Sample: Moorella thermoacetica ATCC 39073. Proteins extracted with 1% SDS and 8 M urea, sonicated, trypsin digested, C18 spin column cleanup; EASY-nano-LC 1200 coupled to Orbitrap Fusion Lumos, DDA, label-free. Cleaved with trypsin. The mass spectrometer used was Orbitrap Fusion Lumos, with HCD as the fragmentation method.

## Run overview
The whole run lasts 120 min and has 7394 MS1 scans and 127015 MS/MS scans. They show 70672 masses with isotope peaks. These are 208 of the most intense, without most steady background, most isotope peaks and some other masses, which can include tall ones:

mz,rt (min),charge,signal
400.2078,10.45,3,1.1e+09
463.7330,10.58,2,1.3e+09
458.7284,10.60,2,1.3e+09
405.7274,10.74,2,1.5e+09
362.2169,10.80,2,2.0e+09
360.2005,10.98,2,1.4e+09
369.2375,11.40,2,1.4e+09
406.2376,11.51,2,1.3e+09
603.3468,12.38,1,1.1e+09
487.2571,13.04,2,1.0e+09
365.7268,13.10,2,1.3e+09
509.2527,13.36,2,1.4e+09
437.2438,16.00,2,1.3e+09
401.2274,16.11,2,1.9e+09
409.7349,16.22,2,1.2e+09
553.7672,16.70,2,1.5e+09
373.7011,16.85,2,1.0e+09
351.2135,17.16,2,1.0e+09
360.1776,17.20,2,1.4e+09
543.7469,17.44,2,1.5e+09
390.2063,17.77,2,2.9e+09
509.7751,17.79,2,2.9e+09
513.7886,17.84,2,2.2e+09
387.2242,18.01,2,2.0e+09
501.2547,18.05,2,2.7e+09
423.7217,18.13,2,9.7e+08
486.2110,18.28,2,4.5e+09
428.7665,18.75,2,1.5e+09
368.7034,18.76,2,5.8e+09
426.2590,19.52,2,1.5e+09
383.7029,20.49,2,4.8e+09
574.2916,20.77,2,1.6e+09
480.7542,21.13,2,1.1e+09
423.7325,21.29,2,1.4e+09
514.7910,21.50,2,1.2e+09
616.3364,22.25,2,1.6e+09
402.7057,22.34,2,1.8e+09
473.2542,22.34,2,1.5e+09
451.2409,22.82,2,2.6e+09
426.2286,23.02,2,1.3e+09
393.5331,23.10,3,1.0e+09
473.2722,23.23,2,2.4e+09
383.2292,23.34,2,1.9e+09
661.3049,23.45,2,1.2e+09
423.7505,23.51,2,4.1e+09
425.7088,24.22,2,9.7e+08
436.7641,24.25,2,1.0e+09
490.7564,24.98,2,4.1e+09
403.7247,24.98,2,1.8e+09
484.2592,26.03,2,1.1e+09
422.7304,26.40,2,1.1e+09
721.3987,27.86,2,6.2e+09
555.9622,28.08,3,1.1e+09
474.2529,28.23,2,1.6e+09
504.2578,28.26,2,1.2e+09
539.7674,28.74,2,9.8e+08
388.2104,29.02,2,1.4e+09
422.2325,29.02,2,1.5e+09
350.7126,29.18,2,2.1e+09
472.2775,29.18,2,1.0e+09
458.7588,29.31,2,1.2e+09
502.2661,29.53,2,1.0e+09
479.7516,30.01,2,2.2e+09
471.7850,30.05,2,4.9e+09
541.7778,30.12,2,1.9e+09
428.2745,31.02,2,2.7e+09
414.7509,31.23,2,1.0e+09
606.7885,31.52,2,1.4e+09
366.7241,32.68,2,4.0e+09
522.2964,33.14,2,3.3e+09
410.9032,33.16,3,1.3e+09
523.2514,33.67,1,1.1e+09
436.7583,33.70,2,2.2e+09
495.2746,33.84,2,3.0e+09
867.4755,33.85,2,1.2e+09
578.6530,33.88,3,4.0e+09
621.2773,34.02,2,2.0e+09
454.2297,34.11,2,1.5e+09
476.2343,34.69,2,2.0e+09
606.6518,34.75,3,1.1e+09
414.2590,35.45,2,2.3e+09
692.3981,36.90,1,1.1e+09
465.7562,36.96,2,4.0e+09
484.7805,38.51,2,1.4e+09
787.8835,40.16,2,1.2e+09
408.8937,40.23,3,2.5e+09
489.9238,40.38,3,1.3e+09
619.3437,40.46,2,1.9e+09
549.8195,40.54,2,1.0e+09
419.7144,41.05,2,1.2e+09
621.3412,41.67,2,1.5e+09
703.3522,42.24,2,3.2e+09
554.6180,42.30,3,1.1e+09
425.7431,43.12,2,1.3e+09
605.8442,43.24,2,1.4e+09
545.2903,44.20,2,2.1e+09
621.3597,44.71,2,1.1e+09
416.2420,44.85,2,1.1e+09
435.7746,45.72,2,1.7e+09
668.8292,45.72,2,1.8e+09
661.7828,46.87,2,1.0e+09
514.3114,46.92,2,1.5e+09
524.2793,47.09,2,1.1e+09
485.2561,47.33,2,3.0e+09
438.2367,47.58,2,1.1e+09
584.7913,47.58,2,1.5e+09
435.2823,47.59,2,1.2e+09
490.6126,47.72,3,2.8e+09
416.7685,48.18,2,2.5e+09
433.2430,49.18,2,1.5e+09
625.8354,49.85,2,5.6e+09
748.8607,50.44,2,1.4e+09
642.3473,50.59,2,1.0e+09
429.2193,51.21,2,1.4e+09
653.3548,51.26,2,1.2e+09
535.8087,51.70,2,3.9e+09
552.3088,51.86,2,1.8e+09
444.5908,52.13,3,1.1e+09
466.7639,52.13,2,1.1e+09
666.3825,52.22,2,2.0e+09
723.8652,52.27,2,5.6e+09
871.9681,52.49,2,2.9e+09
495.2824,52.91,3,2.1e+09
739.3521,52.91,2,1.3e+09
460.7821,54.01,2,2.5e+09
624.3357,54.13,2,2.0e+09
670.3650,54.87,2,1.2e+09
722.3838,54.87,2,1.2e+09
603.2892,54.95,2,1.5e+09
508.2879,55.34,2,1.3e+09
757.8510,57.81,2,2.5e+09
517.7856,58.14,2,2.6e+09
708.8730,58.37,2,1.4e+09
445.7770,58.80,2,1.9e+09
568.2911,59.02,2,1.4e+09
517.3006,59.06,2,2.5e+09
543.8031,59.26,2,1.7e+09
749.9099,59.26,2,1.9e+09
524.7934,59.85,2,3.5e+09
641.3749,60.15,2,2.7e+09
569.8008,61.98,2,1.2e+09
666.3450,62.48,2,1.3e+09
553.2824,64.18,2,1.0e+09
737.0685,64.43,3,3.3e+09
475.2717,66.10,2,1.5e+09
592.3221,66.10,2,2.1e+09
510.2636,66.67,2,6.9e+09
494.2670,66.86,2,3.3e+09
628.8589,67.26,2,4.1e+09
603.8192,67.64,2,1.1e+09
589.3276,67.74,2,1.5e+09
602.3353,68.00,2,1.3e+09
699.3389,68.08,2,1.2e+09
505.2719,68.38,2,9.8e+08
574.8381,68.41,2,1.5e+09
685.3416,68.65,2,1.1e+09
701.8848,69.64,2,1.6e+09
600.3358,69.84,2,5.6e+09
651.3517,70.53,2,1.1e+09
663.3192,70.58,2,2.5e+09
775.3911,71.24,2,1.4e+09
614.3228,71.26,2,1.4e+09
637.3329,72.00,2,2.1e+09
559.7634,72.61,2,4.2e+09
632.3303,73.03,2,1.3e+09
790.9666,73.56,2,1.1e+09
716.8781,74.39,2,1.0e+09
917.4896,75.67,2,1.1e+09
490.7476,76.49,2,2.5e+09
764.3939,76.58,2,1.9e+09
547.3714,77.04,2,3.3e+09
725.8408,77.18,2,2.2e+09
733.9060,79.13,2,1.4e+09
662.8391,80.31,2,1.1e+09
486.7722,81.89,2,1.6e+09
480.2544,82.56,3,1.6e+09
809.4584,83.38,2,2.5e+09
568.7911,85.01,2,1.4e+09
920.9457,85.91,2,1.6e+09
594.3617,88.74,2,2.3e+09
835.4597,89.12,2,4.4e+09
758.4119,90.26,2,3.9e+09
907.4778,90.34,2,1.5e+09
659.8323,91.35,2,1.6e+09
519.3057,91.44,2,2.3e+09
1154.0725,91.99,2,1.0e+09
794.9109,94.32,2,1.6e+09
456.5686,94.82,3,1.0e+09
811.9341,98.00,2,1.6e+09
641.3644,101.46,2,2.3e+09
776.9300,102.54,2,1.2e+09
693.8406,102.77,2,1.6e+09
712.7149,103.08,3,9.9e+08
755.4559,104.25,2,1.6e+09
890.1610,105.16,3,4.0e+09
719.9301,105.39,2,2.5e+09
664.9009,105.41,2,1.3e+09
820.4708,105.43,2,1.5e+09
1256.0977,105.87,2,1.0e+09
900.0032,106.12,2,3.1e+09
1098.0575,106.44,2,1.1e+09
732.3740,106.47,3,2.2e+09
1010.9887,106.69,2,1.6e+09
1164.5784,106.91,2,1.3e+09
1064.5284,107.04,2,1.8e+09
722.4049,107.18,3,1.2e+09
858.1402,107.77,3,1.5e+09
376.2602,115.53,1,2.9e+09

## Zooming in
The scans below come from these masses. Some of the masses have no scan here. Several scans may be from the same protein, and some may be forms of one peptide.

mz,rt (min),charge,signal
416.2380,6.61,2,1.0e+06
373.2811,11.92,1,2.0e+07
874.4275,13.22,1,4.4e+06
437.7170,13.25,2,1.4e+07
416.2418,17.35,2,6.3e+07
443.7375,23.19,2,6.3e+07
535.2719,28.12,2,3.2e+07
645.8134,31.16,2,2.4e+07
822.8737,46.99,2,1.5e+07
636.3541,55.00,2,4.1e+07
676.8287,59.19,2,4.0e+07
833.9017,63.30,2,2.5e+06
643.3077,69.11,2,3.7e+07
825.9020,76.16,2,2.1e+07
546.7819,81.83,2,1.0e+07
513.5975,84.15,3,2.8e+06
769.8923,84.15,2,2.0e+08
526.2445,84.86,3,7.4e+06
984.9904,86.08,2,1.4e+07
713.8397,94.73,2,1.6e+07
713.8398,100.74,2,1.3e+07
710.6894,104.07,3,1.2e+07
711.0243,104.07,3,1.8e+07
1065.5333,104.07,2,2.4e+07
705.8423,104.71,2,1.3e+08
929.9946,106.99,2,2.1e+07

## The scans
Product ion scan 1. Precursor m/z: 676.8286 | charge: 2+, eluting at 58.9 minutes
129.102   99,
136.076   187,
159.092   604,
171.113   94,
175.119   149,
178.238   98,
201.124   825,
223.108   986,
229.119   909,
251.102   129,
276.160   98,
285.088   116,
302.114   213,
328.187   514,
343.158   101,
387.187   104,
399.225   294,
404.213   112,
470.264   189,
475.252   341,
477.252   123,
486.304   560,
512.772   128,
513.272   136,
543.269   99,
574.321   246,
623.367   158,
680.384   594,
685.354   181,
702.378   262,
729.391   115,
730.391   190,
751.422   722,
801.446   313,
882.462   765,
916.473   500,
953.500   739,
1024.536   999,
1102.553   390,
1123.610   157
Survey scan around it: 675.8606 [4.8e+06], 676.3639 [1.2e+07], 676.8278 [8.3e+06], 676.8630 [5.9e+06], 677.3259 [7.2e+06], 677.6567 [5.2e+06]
Assigned peaks: 223.108 [a2]; 159.092 [Imm-W]; 916.473 [y8]; 1102.553 [y9]; 475.252 [y4]; 801.446 [y7]; 702.378 [y6]; 574.321 [y5]; 136.076 [Imm-Y]; 685.354 [y6-NH3]; 251.102 [b2]; 404.213 [y3]; 387.187 [y3-NH3]; 343.158 [internal DVQ]; 129.102 [y1-H2O]; 543.269 [y9-NH3²⁺]
Rank 1: SYWDVQVAQEK
Certainty: 99%
Also possible: n/a
Source protein: Outer membrane protein-like protein (Moth_2342, Q2RG11)
Probable second peptide in the scan: DLVAAMAGHPLTR, charge 2, m/z 676.36; its peaks: 175.119 [y1]; 229.119 [b2]; 328.187 [b3]; 399.225 [b4]; 470.264 [b5]; 486.304 [y4]; 623.367 [y5]; 680.384 [y6]; 751.422 [y7]; 882.462 [y8]; 953.500 [y9]; 1024.536 [y10]; 1123.610 [y11]

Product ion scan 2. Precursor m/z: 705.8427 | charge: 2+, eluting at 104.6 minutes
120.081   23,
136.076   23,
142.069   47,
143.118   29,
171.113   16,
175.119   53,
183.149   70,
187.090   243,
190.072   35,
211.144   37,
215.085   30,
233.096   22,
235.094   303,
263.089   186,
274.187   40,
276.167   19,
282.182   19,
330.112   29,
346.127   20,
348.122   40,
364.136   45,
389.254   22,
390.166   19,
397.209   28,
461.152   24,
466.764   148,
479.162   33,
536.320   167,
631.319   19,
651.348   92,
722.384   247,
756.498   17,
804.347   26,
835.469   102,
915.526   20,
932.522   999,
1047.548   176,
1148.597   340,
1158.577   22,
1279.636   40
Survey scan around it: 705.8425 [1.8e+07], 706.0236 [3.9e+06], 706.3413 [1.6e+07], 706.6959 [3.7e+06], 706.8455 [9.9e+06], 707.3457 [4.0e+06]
Assigned peaks: 932.522 [y8]; 1148.597 [y10]; 235.094 [a2]; 722.384 [y6]; 263.089 [b2]; 1047.548 [y9]; 536.320 [y4]; 466.764 [y8²⁺]; 835.469 [y7]; 651.348 [y5]; 183.149 [internal PI-CO]; 175.119 [y1]; 364.136 [b3]; 348.122 [internal MTD]; 1279.636 [y11]; 211.144 [internal PI]; 479.162 [b4]; 215.085 [internal MT-H2O]; 330.112 [internal MTD-H2O]; 397.209 [internal DPIA]; 461.152 [b4-H2O]; 120.081 [Imm-F]; 233.096 [internal MT]; 389.254 [y3]; 346.127 [b3-H2O]; 276.167 [y2]; 282.182 [internal PIA]; 631.319 [y11-H2O²⁺]
Rank 1: MMTDPIADFLTR
Certainty: 99%
Also possible: n/a
Source protein: Small ribosomal subunit protein uS8 (rpsH, A0A1J5NTE0, Neomoorella thermoacetica)

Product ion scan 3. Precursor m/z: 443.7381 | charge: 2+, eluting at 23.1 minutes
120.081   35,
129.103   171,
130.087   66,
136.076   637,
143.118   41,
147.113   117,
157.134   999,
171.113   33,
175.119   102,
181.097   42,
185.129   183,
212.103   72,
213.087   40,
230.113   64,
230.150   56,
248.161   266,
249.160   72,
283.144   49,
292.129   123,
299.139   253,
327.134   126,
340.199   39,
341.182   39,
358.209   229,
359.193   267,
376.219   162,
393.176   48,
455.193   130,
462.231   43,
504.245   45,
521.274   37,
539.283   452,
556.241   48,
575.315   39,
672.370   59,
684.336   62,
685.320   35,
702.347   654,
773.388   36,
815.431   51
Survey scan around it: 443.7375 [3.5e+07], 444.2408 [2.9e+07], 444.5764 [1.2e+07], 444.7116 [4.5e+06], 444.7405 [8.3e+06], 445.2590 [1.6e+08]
Assigned peaks: 157.134 [a2]; 702.347 [y5]; 136.076 [Imm-Y]; 539.283 [y4]; 359.193 [y3-NH3]; 248.161 [y2]; 299.139 [internal YY-CO]; 358.209 [y3-H2O]; 185.129 [b2]; 129.103 [y1-H2O]; 376.219 [y3]; 455.193 [internal YYQ]; 327.134 [internal YY]; 292.129 [internal YQ]; 147.113 [y1]; 212.103 [internal QT-H2O]; 130.087 [y1-NH3]; 230.113 [internal QT]; 684.336 [y5-H2O]; 230.150 [y2-H2O]; 815.431 [y6]; 556.241 [internal YYQT]; 393.176 [internal YQT]; 521.274 [y4-H2O]; 685.320 [y5-NH3]
Rank 1: ALYYQTK
Certainty: 99%
Also possible: n/a
Source protein: Outer membrane protein-like protein (Moth_2342, Q2RG11)

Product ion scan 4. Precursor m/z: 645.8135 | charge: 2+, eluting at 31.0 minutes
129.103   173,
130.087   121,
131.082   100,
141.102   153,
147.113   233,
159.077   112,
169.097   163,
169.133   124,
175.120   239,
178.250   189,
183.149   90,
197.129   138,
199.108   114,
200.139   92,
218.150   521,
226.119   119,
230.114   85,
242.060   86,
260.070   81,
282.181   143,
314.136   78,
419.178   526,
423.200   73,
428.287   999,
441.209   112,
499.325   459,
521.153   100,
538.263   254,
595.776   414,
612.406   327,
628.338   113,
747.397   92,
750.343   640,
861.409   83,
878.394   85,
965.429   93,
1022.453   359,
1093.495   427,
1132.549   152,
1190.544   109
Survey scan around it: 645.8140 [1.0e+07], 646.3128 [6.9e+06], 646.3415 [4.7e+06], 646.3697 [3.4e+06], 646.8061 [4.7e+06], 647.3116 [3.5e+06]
Assigned peaks: none made
Rank 1: none found
Seems to contain ions of: VPAGSQPDFTDR, charge 2, m/z 645.31; its peaks: 175.120 [y1]; 197.129 [b2]; 538.263 [y4]; 750.343 [y6]; 965.429 [y8]; 1022.453 [y9]; 1093.495 [y10]; 1190.544 [y11]

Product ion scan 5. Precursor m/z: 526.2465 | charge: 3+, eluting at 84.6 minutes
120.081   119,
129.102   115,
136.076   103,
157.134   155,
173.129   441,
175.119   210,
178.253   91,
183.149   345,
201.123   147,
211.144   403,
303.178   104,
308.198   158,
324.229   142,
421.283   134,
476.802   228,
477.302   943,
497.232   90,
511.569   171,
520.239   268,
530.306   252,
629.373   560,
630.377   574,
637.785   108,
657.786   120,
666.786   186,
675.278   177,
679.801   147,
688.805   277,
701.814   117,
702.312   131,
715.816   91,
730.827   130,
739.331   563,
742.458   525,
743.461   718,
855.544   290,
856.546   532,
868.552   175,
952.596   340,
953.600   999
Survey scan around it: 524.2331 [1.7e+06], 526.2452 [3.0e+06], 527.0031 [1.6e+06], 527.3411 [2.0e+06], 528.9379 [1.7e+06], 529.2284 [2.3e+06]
Assigned peaks: none made
Rank 1: none found

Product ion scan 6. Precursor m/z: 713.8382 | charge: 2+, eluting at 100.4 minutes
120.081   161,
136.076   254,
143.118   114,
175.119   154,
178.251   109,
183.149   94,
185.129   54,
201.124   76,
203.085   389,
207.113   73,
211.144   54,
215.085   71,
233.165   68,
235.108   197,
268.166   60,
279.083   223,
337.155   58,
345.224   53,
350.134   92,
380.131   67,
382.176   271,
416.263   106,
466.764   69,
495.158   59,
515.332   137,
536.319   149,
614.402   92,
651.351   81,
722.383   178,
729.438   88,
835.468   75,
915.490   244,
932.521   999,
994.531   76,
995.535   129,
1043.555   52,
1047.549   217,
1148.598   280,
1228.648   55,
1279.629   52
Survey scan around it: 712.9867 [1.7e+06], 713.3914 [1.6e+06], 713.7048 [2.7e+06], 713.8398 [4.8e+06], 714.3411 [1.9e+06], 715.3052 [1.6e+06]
Compared with scan 2, the neutral mass is about 15.99 Da heavier. The peaks in common include that scan's y5, y6, y7, y8, y8²⁺, y9, y10 and y11. Moved by the same mass: that scan's b2 to 279.083, b3 to 380.131, b4 to 495.158.
Assigned peaks: 932.521 [y8]; 1148.598 [y10]; 915.490 [y8-NH3]; 279.083 [b2]; 1047.549 [y9]; 722.383 [y6]; 120.081 [Imm-F]; 175.119 [y1]; 536.319 [y4]; 183.149 [internal PI-CO]; 651.351 [y5]; 835.468 [y7]; 215.085 [b2-CH4SO]; 466.764 [y8²⁺]; 380.131 [b3]; 495.158 [b4]; 185.129 [internal IA]; 211.144 [internal PI]; 1279.629 [y11]
Rank 1: M[Oxidation]MTDPIADFLTR
Certainty: 75%
Also possible: MM[Oxidation]TDPIADFLTR (25%)
The doubt is over which residue is modified.
Source protein: Small ribosomal subunit protein uS8 (rpsH, A0A1J5NTE0, Neomoorella thermoacetica)

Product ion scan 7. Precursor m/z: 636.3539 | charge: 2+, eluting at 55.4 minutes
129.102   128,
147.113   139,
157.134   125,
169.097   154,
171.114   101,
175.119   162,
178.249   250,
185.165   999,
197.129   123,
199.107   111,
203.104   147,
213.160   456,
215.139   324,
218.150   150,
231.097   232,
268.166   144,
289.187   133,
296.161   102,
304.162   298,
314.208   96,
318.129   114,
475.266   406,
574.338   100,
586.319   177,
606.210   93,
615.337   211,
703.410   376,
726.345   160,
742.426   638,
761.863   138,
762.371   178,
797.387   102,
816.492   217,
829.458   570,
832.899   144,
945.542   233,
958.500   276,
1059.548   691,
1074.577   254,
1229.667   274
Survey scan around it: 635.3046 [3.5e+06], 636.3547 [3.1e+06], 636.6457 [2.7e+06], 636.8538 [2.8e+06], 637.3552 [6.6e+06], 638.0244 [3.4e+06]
Assigned peaks: 185.165 [a2]; 1059.548 [y10]; 742.426 [y7]; 829.458 [y8]; 213.160 [b2]; 475.266 [y4]; 215.139 [internal LT]; 958.500 [y9]; 231.097 [internal TE]; 169.097 [internal PA]; 218.150 [y2]; 203.104 [internal TE-CO]; 268.166 [internal PAV]; 147.113 [y1]; 289.187 [y3]; 129.102 [y1-H2O]; 197.129 [internal LT-H2O]; 318.129 [internal TES]; 171.114 [internal AV]; 574.338 [y5]; 314.208 [b3]
Rank 1: VLTESPAVWAAK
Certainty: 99%
Also possible: n/a
Source protein: Outer membrane protein-like protein (Moth_2342, Q2RG11)

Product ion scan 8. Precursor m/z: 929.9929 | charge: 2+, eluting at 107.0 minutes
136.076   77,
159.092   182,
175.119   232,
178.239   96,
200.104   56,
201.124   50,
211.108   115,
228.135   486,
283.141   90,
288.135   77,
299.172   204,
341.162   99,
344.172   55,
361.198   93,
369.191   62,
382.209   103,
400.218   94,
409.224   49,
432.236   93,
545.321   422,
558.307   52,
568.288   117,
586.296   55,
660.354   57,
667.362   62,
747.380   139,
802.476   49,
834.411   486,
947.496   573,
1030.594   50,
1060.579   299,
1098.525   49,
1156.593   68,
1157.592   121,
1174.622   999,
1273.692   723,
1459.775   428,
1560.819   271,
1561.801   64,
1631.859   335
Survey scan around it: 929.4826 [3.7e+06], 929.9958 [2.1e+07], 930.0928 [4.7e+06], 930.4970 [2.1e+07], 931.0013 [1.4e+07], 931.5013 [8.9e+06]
Assigned peaks: 1174.622 [y10]; 1273.692 [y11]; 947.496 [y8]; 228.135 [b2]; 834.411 [y7]; 1459.775 [y12]; 545.321 [y4]; 1631.859 [y14]; 1060.579 [y9]; 1560.819 [y13]; 175.119 [y1]; 299.172 [b3]; 159.092 [Imm-W]; 747.380 [y6]; 1157.592 [y10-NH3]; 568.288 [b5-H2O]; 211.108 [b2-NH3]; 382.209 [b4-H2O]; 400.218 [b4]; 361.198 [y2]; 432.236 [y3]; 288.135 [internal TW]; 667.362 [b6-H2O]; 200.104 [internal QA]; 344.172 [y2-NH3]; 586.296 [b5]; 558.307 [a5]; 201.124 [internal LS]
Rank 1: VQATWVNLLSSDLAWR
Certainty: 99%
Also possible: n/a
Source protein: Outer membrane protein-like protein (Moth_2342, Q2RG11)

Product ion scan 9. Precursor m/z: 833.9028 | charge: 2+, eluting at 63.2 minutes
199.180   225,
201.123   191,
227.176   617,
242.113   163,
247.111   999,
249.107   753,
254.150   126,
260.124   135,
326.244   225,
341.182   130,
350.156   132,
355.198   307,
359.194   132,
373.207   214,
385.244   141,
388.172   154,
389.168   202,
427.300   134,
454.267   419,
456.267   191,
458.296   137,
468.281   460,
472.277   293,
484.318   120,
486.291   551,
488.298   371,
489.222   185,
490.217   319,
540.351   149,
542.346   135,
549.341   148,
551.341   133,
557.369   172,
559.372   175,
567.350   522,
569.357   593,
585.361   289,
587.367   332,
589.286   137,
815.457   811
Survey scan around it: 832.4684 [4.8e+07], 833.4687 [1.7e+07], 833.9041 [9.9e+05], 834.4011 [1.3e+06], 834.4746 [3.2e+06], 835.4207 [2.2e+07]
Assigned peaks: none made
Rank 1: LAFEKPWAM[Oxidation]QTASGN
Certainty: 60%
Also possible: n/a
Source protein: Outer membrane protein-like protein (Moth_2342, Q2RG11), if the peptide is right

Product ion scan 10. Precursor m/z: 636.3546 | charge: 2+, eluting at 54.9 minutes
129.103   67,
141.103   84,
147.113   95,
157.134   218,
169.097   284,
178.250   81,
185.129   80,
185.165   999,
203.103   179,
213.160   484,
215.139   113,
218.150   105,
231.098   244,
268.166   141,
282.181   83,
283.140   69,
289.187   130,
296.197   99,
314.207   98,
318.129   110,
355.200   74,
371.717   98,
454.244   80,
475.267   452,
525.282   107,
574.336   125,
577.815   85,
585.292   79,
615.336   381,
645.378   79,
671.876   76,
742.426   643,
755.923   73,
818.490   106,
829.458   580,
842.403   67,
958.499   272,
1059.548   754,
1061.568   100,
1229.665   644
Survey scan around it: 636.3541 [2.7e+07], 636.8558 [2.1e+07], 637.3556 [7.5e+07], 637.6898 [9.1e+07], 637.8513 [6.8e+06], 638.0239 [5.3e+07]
Same precursor as scan 7 and at about the same time. Shared peaks include scan 7's y2, y3, y4, y5, y7, y8, y9 and y10.
Assigned peaks: 185.165 [a2]; 1059.548 [y10]; 742.426 [y7]; 829.458 [y8]; 213.160 [b2]; 475.267 [y4]; 169.097 [internal PA]; 958.499 [y9]; 231.098 [internal TE]; 203.103 [internal TE-CO]; 268.166 [internal PAV]; 289.187 [y3]; 574.336 [y5]; 215.139 [internal LT]; 318.129 [internal TES]; 525.282 [internal PAVWA]; 218.150 [y2]; 296.197 [b3-H2O]; 371.717 [y7²⁺]; 314.207 [b3]; 147.113 [y1]; 577.815 [y11-H2O²⁺]; 141.103 [internal PA-CO]; 454.244 [internal PAVW]; 645.378 [y6]; 355.200 [internal SPAV]; 129.103 [y1-H2O]
Rank 1: VLTESPAVWAAK
Certainty: 99%
Also possible: n/a
Source protein: Outer membrane protein-like protein (Moth_2342, Q2RG11)

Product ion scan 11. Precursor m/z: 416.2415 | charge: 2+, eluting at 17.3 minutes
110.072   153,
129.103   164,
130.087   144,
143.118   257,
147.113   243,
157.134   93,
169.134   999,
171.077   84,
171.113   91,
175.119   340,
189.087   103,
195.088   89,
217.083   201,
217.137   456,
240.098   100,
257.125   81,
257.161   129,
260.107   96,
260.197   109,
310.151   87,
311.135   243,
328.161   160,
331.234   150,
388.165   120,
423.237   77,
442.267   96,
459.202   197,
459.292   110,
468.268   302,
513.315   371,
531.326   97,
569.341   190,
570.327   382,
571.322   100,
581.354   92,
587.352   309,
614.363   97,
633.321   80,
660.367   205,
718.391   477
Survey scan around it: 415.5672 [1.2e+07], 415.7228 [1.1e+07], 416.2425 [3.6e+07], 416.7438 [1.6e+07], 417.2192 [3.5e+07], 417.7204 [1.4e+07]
Assigned peaks: 718.391 [y6]; 217.137 [a2]; 570.327 [y5-NH3]; 587.352 [y5]; 147.113 [y1]; 459.202 [internal MQQA]; 129.103 [y1-H2O]; 328.161 [internal QQA]; 331.234 [y3]; 130.087 [y1-NH3]; 388.165 [internal MQQ]; 459.292 [y4]; 260.197 [y2]; 442.267 [y4-NH3]
Rank 1: LMQQAIK
Certainty: 99%
Also possible: n/a
Source protein: Outer membrane protein-like protein (Moth_2342, Q2RG11)

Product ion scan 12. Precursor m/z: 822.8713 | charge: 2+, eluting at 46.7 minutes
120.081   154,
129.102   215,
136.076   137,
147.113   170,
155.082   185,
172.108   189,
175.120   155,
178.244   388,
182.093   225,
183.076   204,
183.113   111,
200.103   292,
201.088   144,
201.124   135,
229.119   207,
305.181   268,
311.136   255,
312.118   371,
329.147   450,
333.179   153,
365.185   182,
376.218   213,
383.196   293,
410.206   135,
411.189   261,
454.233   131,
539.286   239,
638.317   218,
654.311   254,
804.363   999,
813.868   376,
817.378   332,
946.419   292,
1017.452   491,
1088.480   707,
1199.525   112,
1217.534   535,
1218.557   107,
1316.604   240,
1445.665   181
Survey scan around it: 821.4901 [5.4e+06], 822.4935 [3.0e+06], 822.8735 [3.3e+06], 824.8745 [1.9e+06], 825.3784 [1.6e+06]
Assigned peaks: 1088.480 [y10]; 1217.534 [y11]; 1017.452 [y9]; 329.147 [b3]; 813.868 [precursor-H2O²⁺]; 312.118 [b3-NH3]; 817.378 [y7]; 200.103 [b2]; 946.419 [y8]; 305.181 [y3]; 411.189 [b4-NH3]; 311.136 [b3-H2O]; 654.311 [y6]; 1316.604 [y12]; 539.286 [y5]; 182.093 [b2-H2O]; 129.102 [y1-H2O]; 376.218 [y4]; 229.119 [internal EV]; 183.076 [b2-NH3]; 172.108 [a2]; 1445.665 [y13]; 147.113 [y1]; 201.088 [internal AE]; 136.076 [Imm-Y]; 201.124 [y2-NH3]; 410.206 [b4-H2O]; 1199.525 [y11-H2O]
Rank 1: QAEVEAAEYDYASAK
Certainty: 99%
Also possible: n/a
Source protein: Outer membrane protein-like protein (Moth_2342, Q2RG11)

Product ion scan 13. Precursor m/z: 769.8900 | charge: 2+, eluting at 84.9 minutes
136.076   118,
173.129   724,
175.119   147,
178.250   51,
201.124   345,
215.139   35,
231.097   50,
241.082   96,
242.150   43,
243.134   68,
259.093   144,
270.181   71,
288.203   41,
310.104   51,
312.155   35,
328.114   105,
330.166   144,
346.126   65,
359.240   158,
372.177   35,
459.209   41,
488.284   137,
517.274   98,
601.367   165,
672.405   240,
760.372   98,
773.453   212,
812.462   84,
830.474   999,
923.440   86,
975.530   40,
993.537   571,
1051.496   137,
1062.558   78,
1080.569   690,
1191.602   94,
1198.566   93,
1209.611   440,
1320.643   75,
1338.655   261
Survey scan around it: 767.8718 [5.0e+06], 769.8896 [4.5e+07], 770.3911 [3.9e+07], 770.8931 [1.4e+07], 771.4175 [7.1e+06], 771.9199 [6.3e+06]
Assigned peaks: 830.474 [y8]; 173.129 [a2]; 1080.569 [y10]; 993.537 [y9]; 1209.611 [y11]; 201.124 [b2]; 1338.655 [y12]; 672.405 [y6]; 773.453 [y7]; 601.367 [y5]; 359.240 [y3]; 175.119 [y1]; 330.166 [b3]; 259.093 [internal EE]; 1051.496 [b10]; 488.284 [y4]; 136.076 [Imm-Y]; 328.114 [internal EES-H2O]; 241.082 [internal EE-H2O]; 1191.602 [y11-H2O]; 812.462 [y8-H2O]; 1062.558 [y10-H2O]; 1320.643 [y12-H2O]; 243.134 [internal LE]; 346.126 [internal EES]; 231.097 [internal EE-CO]; 459.209 [b4]; 288.203 [y2]; 975.530 [y9-H2O]; 312.155 [b3-H2O]; 372.177 [internal LEE]; 215.139 [internal LE-CO]
Rank 1: SLEESYGTALEALR
Certainty: 99%
Also possible: n/a
Source protein: Outer membrane protein-like protein (Moth_2342, Q2RG11)
Probable second peptide in the scan: VGLAFGAYGWGGGAQK, charge 2, m/z 769.89; its peaks: 270.181 [b3]; 517.274 [y6]; 760.372 [y8]; 923.440 [y9]; 1198.566 [y12]

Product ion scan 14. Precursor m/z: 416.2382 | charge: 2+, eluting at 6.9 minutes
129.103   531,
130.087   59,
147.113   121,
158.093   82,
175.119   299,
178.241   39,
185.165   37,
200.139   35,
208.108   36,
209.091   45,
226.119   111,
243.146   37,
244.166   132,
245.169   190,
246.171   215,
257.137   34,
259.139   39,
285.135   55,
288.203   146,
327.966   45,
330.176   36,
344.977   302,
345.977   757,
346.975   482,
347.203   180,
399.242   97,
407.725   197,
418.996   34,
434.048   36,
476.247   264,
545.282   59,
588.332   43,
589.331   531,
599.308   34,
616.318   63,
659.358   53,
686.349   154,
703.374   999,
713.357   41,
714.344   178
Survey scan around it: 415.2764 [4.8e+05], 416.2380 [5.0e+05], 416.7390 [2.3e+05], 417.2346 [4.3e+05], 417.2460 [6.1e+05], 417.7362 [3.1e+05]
Assigned peaks: 703.374 [y6]; 589.331 [y5]; 175.119 [y1]; 476.247 [y4]; 407.725 [precursor-NH3²⁺]; 347.203 [y3]; 686.349 [y6-NH3]; 226.119 [b2-NH3]; 158.093 [y1-NH3]; 259.139 [y2-NH3]; 243.146 [b2]; 330.176 [y3-NH3]
Rank 1: KNLEATR
Certainty: 99%
Also possible: n/a
Source protein: Outer membrane protein-like protein (Moth_2342, Q2RG11)

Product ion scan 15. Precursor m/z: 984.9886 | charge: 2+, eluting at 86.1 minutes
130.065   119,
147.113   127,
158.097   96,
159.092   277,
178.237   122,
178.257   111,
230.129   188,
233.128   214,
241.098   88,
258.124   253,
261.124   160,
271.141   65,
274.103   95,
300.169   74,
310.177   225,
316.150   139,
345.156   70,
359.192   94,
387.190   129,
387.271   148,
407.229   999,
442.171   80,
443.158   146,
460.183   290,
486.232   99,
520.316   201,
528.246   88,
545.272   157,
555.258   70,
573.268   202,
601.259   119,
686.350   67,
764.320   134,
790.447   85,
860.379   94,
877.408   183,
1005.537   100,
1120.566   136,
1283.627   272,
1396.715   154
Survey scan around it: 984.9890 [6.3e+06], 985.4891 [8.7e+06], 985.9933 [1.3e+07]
Assigned peaks: 407.229 [y3]; 460.183 [b4]; 159.092 [Imm-W]; 1283.627 [y11]; 258.124 [b2]; 310.177 [y2]; 233.128 [internal PY-CO]; 573.268 [b5]; 520.316 [y4]; 230.129 [a2]; 261.124 [internal PY]; 545.272 [a5]; 1396.715 [y12]; 316.150 [internal SDI]; 1120.566 [y10]; 387.190 [internal ASDI]; 147.113 [y1]; 1005.537 [y9]; 274.103 [internal ASD]; 790.447 [y7]; 442.171 [b4-H2O]; 345.156 [b3]; 555.258 [b5-H2O]; 686.350 [b6]; 271.141 [internal GNV]
Rank 1: WASDIIYDSQGNVIPYK
Certainty: 99%
Also possible: n/a
Source protein: Outer membrane protein-like protein (Moth_2342, Q2RG11)

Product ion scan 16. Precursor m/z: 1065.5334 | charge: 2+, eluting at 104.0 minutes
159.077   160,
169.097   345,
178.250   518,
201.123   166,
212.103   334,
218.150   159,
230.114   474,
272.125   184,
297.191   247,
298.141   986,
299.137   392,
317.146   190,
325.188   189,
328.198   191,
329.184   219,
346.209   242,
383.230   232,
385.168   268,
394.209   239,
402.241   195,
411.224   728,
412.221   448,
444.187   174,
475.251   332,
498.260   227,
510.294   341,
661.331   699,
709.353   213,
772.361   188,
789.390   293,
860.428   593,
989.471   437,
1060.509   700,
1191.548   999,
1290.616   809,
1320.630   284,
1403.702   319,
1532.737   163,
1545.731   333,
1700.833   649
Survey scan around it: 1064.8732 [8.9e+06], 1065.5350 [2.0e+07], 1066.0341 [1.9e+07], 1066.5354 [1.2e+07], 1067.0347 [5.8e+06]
Assigned peaks: 1191.548 [y10]; 298.141 [internal PAE]; 1290.616 [y11]; 411.224 [internal PAEI]; 1060.509 [y9]; 661.331 [y5]; 1700.833 [y15]; 860.428 [y7]; 230.114 [b3]; 412.221 [b5-H2O]; 989.471 [y8]; 169.097 [internal PA]; 510.294 [internal PAEIV]; 212.103 [b3-H2O]; 475.251 [y4]; 1403.702 [y12]; 789.390 [y6]; 346.209 [y3]; 329.184 [y3-NH3]; 709.353 [b8-H2O]; 328.198 [y3-H2O]; 325.188 [b4-H2O]; 772.361 [y6-NH3]; 272.125 [internal AEA]; 444.187 [internal QWE]; 201.123 [y2-NH3]; 1532.737 [y13]; 159.077 [internal GT]; 218.150 [y2]
Rank 1: AGTLSPAEIVMAEAQWEQAK
Certainty: 98%
Also possible: n/a
Source protein: Outer membrane protein-like protein (Moth_2342, Q2RG11)

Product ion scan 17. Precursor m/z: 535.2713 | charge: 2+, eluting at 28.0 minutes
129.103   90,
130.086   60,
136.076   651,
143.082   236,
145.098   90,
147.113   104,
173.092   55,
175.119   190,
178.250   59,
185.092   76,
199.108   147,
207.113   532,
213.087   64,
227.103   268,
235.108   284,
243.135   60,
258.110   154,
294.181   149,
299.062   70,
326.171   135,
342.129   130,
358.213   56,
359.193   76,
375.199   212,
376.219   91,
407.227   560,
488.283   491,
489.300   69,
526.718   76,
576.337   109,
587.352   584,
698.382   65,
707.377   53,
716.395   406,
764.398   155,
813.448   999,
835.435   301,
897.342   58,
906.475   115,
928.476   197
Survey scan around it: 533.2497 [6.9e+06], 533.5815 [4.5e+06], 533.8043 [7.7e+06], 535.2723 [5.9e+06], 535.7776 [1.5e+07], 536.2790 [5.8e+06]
Assigned peaks: 136.076 [Imm-Y]; 207.113 [a2]; 835.435 [y8]; 235.108 [b2]; 764.398 [y7]; 906.475 [y9]; 576.337 [y5]; 147.113 [y1]; 376.219 [y3]; 129.103 [y1-H2O]; 359.193 [y3-NH3]; 489.300 [y4]; 130.086 [y1-NH3]; 358.213 [y3-H2O]; 707.377 [y6]
Rank 1: YAAGMSIQTK
Certainty: 99%
Also possible: n/a
Source protein: Outer membrane protein-like protein (Moth_2342, Q2RG11)

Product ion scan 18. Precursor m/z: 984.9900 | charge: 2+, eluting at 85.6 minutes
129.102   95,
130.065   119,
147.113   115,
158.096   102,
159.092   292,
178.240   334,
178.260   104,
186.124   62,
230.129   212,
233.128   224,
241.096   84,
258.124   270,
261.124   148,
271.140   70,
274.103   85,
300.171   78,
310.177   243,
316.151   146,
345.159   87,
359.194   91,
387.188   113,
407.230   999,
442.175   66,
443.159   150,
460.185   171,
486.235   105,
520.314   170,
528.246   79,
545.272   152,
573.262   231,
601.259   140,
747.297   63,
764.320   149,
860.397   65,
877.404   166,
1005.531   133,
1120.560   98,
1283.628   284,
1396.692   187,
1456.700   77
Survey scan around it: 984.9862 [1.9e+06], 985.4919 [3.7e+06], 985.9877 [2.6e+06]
The same precursor as scan 15 and at about the same time. Recurring here: scan 15's y1, y2, y3, y4, y9, y10, y11 and y12.
Assigned peaks: 407.230 [y3]; 159.092 [Imm-W]; 1283.628 [y11]; 258.124 [b2]; 310.177 [y2]; 573.262 [b5]; 233.128 [internal PY-CO]; 230.129 [a2]; 1396.692 [y12]; 460.185 [b4]; 520.314 [y4]; 545.272 [a5]; 261.124 [internal PY]; 316.151 [internal SDI]; 1005.531 [y9]; 147.113 [y1]; 387.188 [internal ASDI]; 1120.560 [y10]; 129.102 [y1-H2O]; 345.159 [b3]; 274.103 [internal ASD]; 271.140 [internal GNV]; 442.175 [b4-H2O]
Rank 1: WASDIIYDSQGNVIPYK
Certainty: 99%
Also possible: n/a
Source protein: Outer membrane protein-like protein (Moth_2342, Q2RG11)

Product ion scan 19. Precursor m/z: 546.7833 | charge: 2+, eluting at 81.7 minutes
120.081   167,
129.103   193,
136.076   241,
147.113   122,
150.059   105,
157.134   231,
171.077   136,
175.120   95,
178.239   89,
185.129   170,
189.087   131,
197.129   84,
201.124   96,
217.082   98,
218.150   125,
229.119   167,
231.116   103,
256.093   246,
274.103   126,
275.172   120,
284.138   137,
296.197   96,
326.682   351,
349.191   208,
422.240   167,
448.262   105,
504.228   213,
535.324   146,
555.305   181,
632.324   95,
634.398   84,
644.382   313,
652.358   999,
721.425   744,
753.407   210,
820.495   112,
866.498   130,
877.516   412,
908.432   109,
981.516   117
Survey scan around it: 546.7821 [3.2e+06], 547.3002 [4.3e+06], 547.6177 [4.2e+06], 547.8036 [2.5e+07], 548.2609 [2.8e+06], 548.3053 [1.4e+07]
Assigned peaks: 157.134 [a2]; 504.228 [y4]; 185.129 [b2]; 120.081 [Imm-F]; 908.432 [y7]; 150.059 [y1]; 632.324 [y5]
Rank 1: LAFEKPWAM
Certainty: 75%
Also possible: n/a
Source protein: Outer membrane protein-like protein (Moth_2342, Q2RG11), if the peptide is right

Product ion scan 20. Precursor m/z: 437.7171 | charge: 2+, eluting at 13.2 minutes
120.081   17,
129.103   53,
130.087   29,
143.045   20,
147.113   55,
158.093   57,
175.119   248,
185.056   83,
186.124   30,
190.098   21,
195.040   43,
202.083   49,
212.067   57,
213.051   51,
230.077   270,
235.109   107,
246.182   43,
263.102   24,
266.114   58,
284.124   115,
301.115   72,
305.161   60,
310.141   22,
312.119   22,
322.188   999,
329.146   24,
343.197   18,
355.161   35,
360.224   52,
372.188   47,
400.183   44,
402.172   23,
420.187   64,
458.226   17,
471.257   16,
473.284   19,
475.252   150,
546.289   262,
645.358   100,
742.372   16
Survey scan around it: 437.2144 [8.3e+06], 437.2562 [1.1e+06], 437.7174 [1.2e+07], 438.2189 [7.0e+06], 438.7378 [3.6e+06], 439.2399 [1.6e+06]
Assigned peaks: 230.077 [b2]; 546.289 [y5]; 475.252 [y4]; 645.358 [y6]; 301.115 [internal ADN]; 212.067 [b2-H2O]; 147.113 [y1]; 129.103 [y1-H2O]; 360.224 [y3]; 213.051 [b2-NH3]; 202.083 [a2]; 372.188 [a4]; 400.183 [b4]; 246.182 [y2]; 130.087 [y1-NH3]; 329.146 [b3]; 312.119 [b3-NH3]; 343.197 [y3-NH3]; 458.226 [y4-NH3]; 742.372 [y7-NH3]
Rank 1: DNVADNVK
Certainty: 99%
Also possible: n/a
Source protein: Outer membrane protein-like protein (Moth_2342, Q2RG11)

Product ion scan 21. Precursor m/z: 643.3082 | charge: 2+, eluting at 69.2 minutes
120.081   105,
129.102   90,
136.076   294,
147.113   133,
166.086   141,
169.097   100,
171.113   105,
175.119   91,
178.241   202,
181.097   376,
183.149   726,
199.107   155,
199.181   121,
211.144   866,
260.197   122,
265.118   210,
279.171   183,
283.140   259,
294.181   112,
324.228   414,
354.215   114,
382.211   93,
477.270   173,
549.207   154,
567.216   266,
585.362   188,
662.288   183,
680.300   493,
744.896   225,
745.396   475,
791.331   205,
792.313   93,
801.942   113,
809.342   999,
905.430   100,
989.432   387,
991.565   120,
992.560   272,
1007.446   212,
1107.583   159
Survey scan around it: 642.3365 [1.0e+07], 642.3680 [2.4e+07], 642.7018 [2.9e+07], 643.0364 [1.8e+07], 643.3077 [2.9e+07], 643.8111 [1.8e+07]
Assigned peaks: none made
Rank 1: no reliable match

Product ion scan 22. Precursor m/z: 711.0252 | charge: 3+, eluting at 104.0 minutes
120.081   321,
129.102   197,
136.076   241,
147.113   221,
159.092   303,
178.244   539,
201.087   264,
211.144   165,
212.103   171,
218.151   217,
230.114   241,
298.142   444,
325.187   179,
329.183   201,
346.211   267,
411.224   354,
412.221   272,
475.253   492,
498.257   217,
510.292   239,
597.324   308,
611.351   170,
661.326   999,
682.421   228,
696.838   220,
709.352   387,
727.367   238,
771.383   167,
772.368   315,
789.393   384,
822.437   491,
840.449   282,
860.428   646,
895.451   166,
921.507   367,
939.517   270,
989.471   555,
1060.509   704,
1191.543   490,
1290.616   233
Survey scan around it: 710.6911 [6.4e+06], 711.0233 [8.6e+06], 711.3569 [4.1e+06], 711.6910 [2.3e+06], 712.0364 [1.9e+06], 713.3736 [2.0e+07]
Assigned peaks: 661.326 [y5]; 1060.509 [y9]; 860.428 [y7]; 989.471 [y8]; 475.253 [y4]; 822.437 [b9-H2O]; 1191.543 [y10]; 298.142 [internal PAE]; 709.352 [b8-H2O]; 789.393 [y6]; 921.507 [b10-H2O]; 411.224 [internal PAEI]; 772.368 [y6-NH3]; 159.092 [Imm-W]; 840.449 [b9]; 412.221 [b5-H2O]; 939.517 [b10]; 346.211 [y3]; 201.087 [internal AE]; 230.114 [b3]; 510.292 [internal PAEIV]; 727.367 [b8]; 1290.616 [y11]; 147.113 [y1]; 218.151 [y2]; 329.183 [y3-NH3]; 129.102 [y1-H2O]; 325.187 [b4-H2O]; 212.103 [b3-H2O]; 771.383 [y6-H2O]
Rank 1: AGTLSPAEIVMAEAQWEQAK as its M+1 isotope
Certainty: 99%
Also possible: n/a
Source protein: Outer membrane protein-like protein (Moth_2342, Q2RG11)

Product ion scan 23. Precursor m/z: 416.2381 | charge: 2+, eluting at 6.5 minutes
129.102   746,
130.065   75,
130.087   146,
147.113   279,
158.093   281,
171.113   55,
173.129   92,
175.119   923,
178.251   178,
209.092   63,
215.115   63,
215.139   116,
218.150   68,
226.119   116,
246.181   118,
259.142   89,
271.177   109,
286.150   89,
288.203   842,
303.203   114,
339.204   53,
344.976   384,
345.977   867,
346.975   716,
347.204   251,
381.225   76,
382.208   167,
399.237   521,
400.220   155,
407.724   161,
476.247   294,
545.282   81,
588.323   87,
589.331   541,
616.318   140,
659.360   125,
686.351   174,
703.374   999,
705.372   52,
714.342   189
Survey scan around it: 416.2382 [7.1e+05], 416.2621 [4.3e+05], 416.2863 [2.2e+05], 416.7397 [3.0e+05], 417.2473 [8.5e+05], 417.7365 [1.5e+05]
Same precursor as scan 14 and at about the same time. Shared peaks include scan 14's y1, y3, y4, y5 and y6.
Assigned peaks: 703.374 [y6]; 175.119 [y1]; 589.331 [y5]; 476.247 [y4]; 158.093 [y1-NH3]; 347.204 [y3]; 686.351 [y6-NH3]; 407.724 [precursor-NH3²⁺]; 226.119 [b2-NH3]; 259.142 [y2-NH3]; 339.204 [b3-NH3]
Rank 1: KNLEATR
Certainty: 99%
Also possible: n/a
Source protein: Outer membrane protein-like protein (Moth_2342, Q2RG11)

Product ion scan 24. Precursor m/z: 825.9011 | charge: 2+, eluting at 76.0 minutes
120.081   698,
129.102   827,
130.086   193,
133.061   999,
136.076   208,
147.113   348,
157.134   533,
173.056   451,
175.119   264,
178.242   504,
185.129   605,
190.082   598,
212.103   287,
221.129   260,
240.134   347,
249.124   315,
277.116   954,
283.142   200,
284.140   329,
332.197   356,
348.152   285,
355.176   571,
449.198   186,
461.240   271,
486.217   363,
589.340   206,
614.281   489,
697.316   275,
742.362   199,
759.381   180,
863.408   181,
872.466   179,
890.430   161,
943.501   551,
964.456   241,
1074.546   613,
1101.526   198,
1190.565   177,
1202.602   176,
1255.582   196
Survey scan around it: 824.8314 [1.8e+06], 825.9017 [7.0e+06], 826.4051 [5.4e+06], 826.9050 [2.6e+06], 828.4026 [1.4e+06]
Assigned peaks: 133.061 [y1]; 277.116 [y3]; 120.081 [Imm-F]; 1074.546 [b9]; 185.129 [b2]; 190.082 [y2]; 355.176 [internal PWA]; 943.501 [b8]; 157.134 [a2]; 173.056 [y2-NH3]; 486.217 [internal PWAM]; 332.197 [b3]; 284.140 [internal PW]; 348.152 [y4]; 461.240 [b4]; 589.340 [b5]; 449.198 [y5]; 872.466 [b7]; 1190.565 [y11]; 1202.602 [b10]
Rank 1: LAFEKPWAMQTASGN
Certainty: 99%
Also possible: n/a
Source protein: Outer membrane protein-like protein (Moth_2342, Q2RG11)

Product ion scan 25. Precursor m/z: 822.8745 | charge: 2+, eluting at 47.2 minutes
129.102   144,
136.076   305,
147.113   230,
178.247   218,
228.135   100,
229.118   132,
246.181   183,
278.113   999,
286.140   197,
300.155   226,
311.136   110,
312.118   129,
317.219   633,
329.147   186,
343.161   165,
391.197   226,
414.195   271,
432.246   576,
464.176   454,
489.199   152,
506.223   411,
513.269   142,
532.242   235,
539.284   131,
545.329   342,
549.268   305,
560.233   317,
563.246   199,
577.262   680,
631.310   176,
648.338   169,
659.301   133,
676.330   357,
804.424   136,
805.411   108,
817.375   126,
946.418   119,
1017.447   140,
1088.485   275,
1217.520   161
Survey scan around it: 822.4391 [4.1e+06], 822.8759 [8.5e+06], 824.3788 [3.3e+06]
Same precursor as scan 12. Recurring here: that scan's b3, y1, y5, y7, y8, y9, y10 and y11.
Assigned peaks: 136.076 [Imm-Y]; 1088.485 [y10]; 147.113 [y1]; 329.147 [b3]; 1217.520 [y11]; 129.102 [y1-H2O]; 1017.447 [y9]; 539.284 [y5]; 312.118 [b3-NH3]; 817.375 [y7]; 946.418 [y8]; 311.136 [b3-H2O]
Rank 1: QAEVEAAEYDYASAK
Certainty: 99%
Also possible: n/a
Source protein: Outer membrane protein-like protein (Moth_2342, Q2RG11)

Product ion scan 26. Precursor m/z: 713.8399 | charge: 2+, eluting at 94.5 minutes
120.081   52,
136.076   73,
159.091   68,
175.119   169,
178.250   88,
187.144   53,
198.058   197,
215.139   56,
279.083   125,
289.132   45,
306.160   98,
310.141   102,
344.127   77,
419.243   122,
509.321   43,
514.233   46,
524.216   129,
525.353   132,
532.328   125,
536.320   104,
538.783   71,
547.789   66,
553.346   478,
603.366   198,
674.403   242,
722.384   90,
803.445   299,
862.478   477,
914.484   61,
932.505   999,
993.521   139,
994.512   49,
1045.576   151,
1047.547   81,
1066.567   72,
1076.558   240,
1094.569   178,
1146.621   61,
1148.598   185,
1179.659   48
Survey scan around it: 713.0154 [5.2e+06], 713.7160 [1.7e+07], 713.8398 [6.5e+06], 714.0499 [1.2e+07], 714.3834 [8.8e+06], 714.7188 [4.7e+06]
Compared with scan 2, the neutral mass is about 15.99 Da heavier. The peaks in common include scan 2's y1, y4, y6, y9 and y10. Moved by the same mass: that scan's b2 to 279.083.
Assigned peaks: 1148.598 [y10]; 175.119 [y1]; 279.083 [b2]; 536.320 [y4]; 722.384 [y6]; 1047.547 [y9]; 120.081 [Imm-F]
Rank 1: MM[Oxidation]TDPIADFLTR
Certainty: 55%
Also possible: M[Oxidation]MTDPIADFLTR (40%)
The doubt is over which residue is modified.
Source protein: Small ribosomal subunit protein uS8 (rpsH, A0A1J5NTE0, Neomoorella thermoacetica)
Probable second peptide in the scan: RPVTVPPDMTIEEAALLMR, charge 3, m/z 713.71; its peaks: 306.160 [y2]; 419.243 [y3]; 532.328 [y4]; 553.346 [b5]; 603.366 [y5]; 674.403 [y6]; 803.445 [y7]; 862.478 [b8]; 993.521 [b9]; 1045.576 [y9]; 1094.569 [b10]; 1146.621 [y10]

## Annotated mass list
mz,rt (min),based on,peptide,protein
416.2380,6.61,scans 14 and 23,KNLEATR,Outer membrane protein-like protein (Q2RG11)
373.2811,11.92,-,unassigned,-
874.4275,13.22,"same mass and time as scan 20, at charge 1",DNVADNVK,Outer membrane protein-like protein (Q2RG11)
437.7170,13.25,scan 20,DNVADNVK,Outer membrane protein-like protein (Q2RG11)
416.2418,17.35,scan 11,LMQQAIK,Outer membrane protein-like protein (Q2RG11)
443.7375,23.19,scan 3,ALYYQTK,Outer membrane protein-like protein (Q2RG11)
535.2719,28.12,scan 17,YAAGMSIQTK,Outer membrane protein-like protein (Q2RG11)
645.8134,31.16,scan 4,unassigned,-
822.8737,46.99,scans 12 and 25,QAEVEAAEYDYASAK,Outer membrane protein-like protein (Q2RG11)
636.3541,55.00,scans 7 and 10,VLTESPAVWAAK,Outer membrane protein-like protein (Q2RG11)
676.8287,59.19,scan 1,SYWDVQVAQEK,Outer membrane protein-like protein (Q2RG11)
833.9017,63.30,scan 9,LAFEKPWAM[Oxidation]QTASGN (uncertain),"Outer membrane protein-like protein (Q2RG11), if the peptide is right"
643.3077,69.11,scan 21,unassigned,-
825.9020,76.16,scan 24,LAFEKPWAMQTASGN,Outer membrane protein-like protein (Q2RG11)
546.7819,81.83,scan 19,LAFEKPWAM (uncertain),"Outer membrane protein-like protein (Q2RG11), if the peptide is right"
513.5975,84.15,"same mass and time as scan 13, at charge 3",SLEESYGTALEALR,Outer membrane protein-like protein (Q2RG11)
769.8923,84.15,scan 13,SLEESYGTALEALR,Outer membrane protein-like protein (Q2RG11)
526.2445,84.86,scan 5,unassigned,-
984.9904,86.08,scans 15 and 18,WASDIIYDSQGNVIPYK,Outer membrane protein-like protein (Q2RG11)
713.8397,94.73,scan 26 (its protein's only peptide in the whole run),MM[Oxidation]TDPIADFLTR (site uncertain),rpsH (rests on one peptide)
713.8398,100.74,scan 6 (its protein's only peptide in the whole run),M[Oxidation]MTDPIADFLTR (site uncertain),rpsH (rests on one peptide)
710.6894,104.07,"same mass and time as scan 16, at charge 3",AGTLSPAEIVMAEAQWEQAK,Outer membrane protein-like protein (Q2RG11)
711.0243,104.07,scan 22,AGTLSPAEIVMAEAQWEQAK as its M+1 isotope,Outer membrane protein-like protein (Q2RG11)
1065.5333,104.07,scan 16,AGTLSPAEIVMAEAQWEQAK,Outer membrane protein-like protein (Q2RG11)
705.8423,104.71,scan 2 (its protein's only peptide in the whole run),MMTDPIADFLTR,rpsH (rests on one peptide)
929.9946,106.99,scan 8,VQATWVNLLSSDLAWR,Outer membrane protein-like protein (Q2RG11)

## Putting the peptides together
- Scans 1, 3, 7, 8, 10, 11, 12, 13, 14, 15, 16, 17, 18, 20, 22, 23, 24 and 25: 13 peptides of Outer membrane protein-like protein (Moth_2342, Q2RG11). These scans cover residues 24-31, 49-64, 68-74, 84-94, 101-107, 118-137, 189-200, 208-224, 227-241, 250-270, 283-292 and 319-333 of its 333 residues. Scans 9 and 19 may belong here too.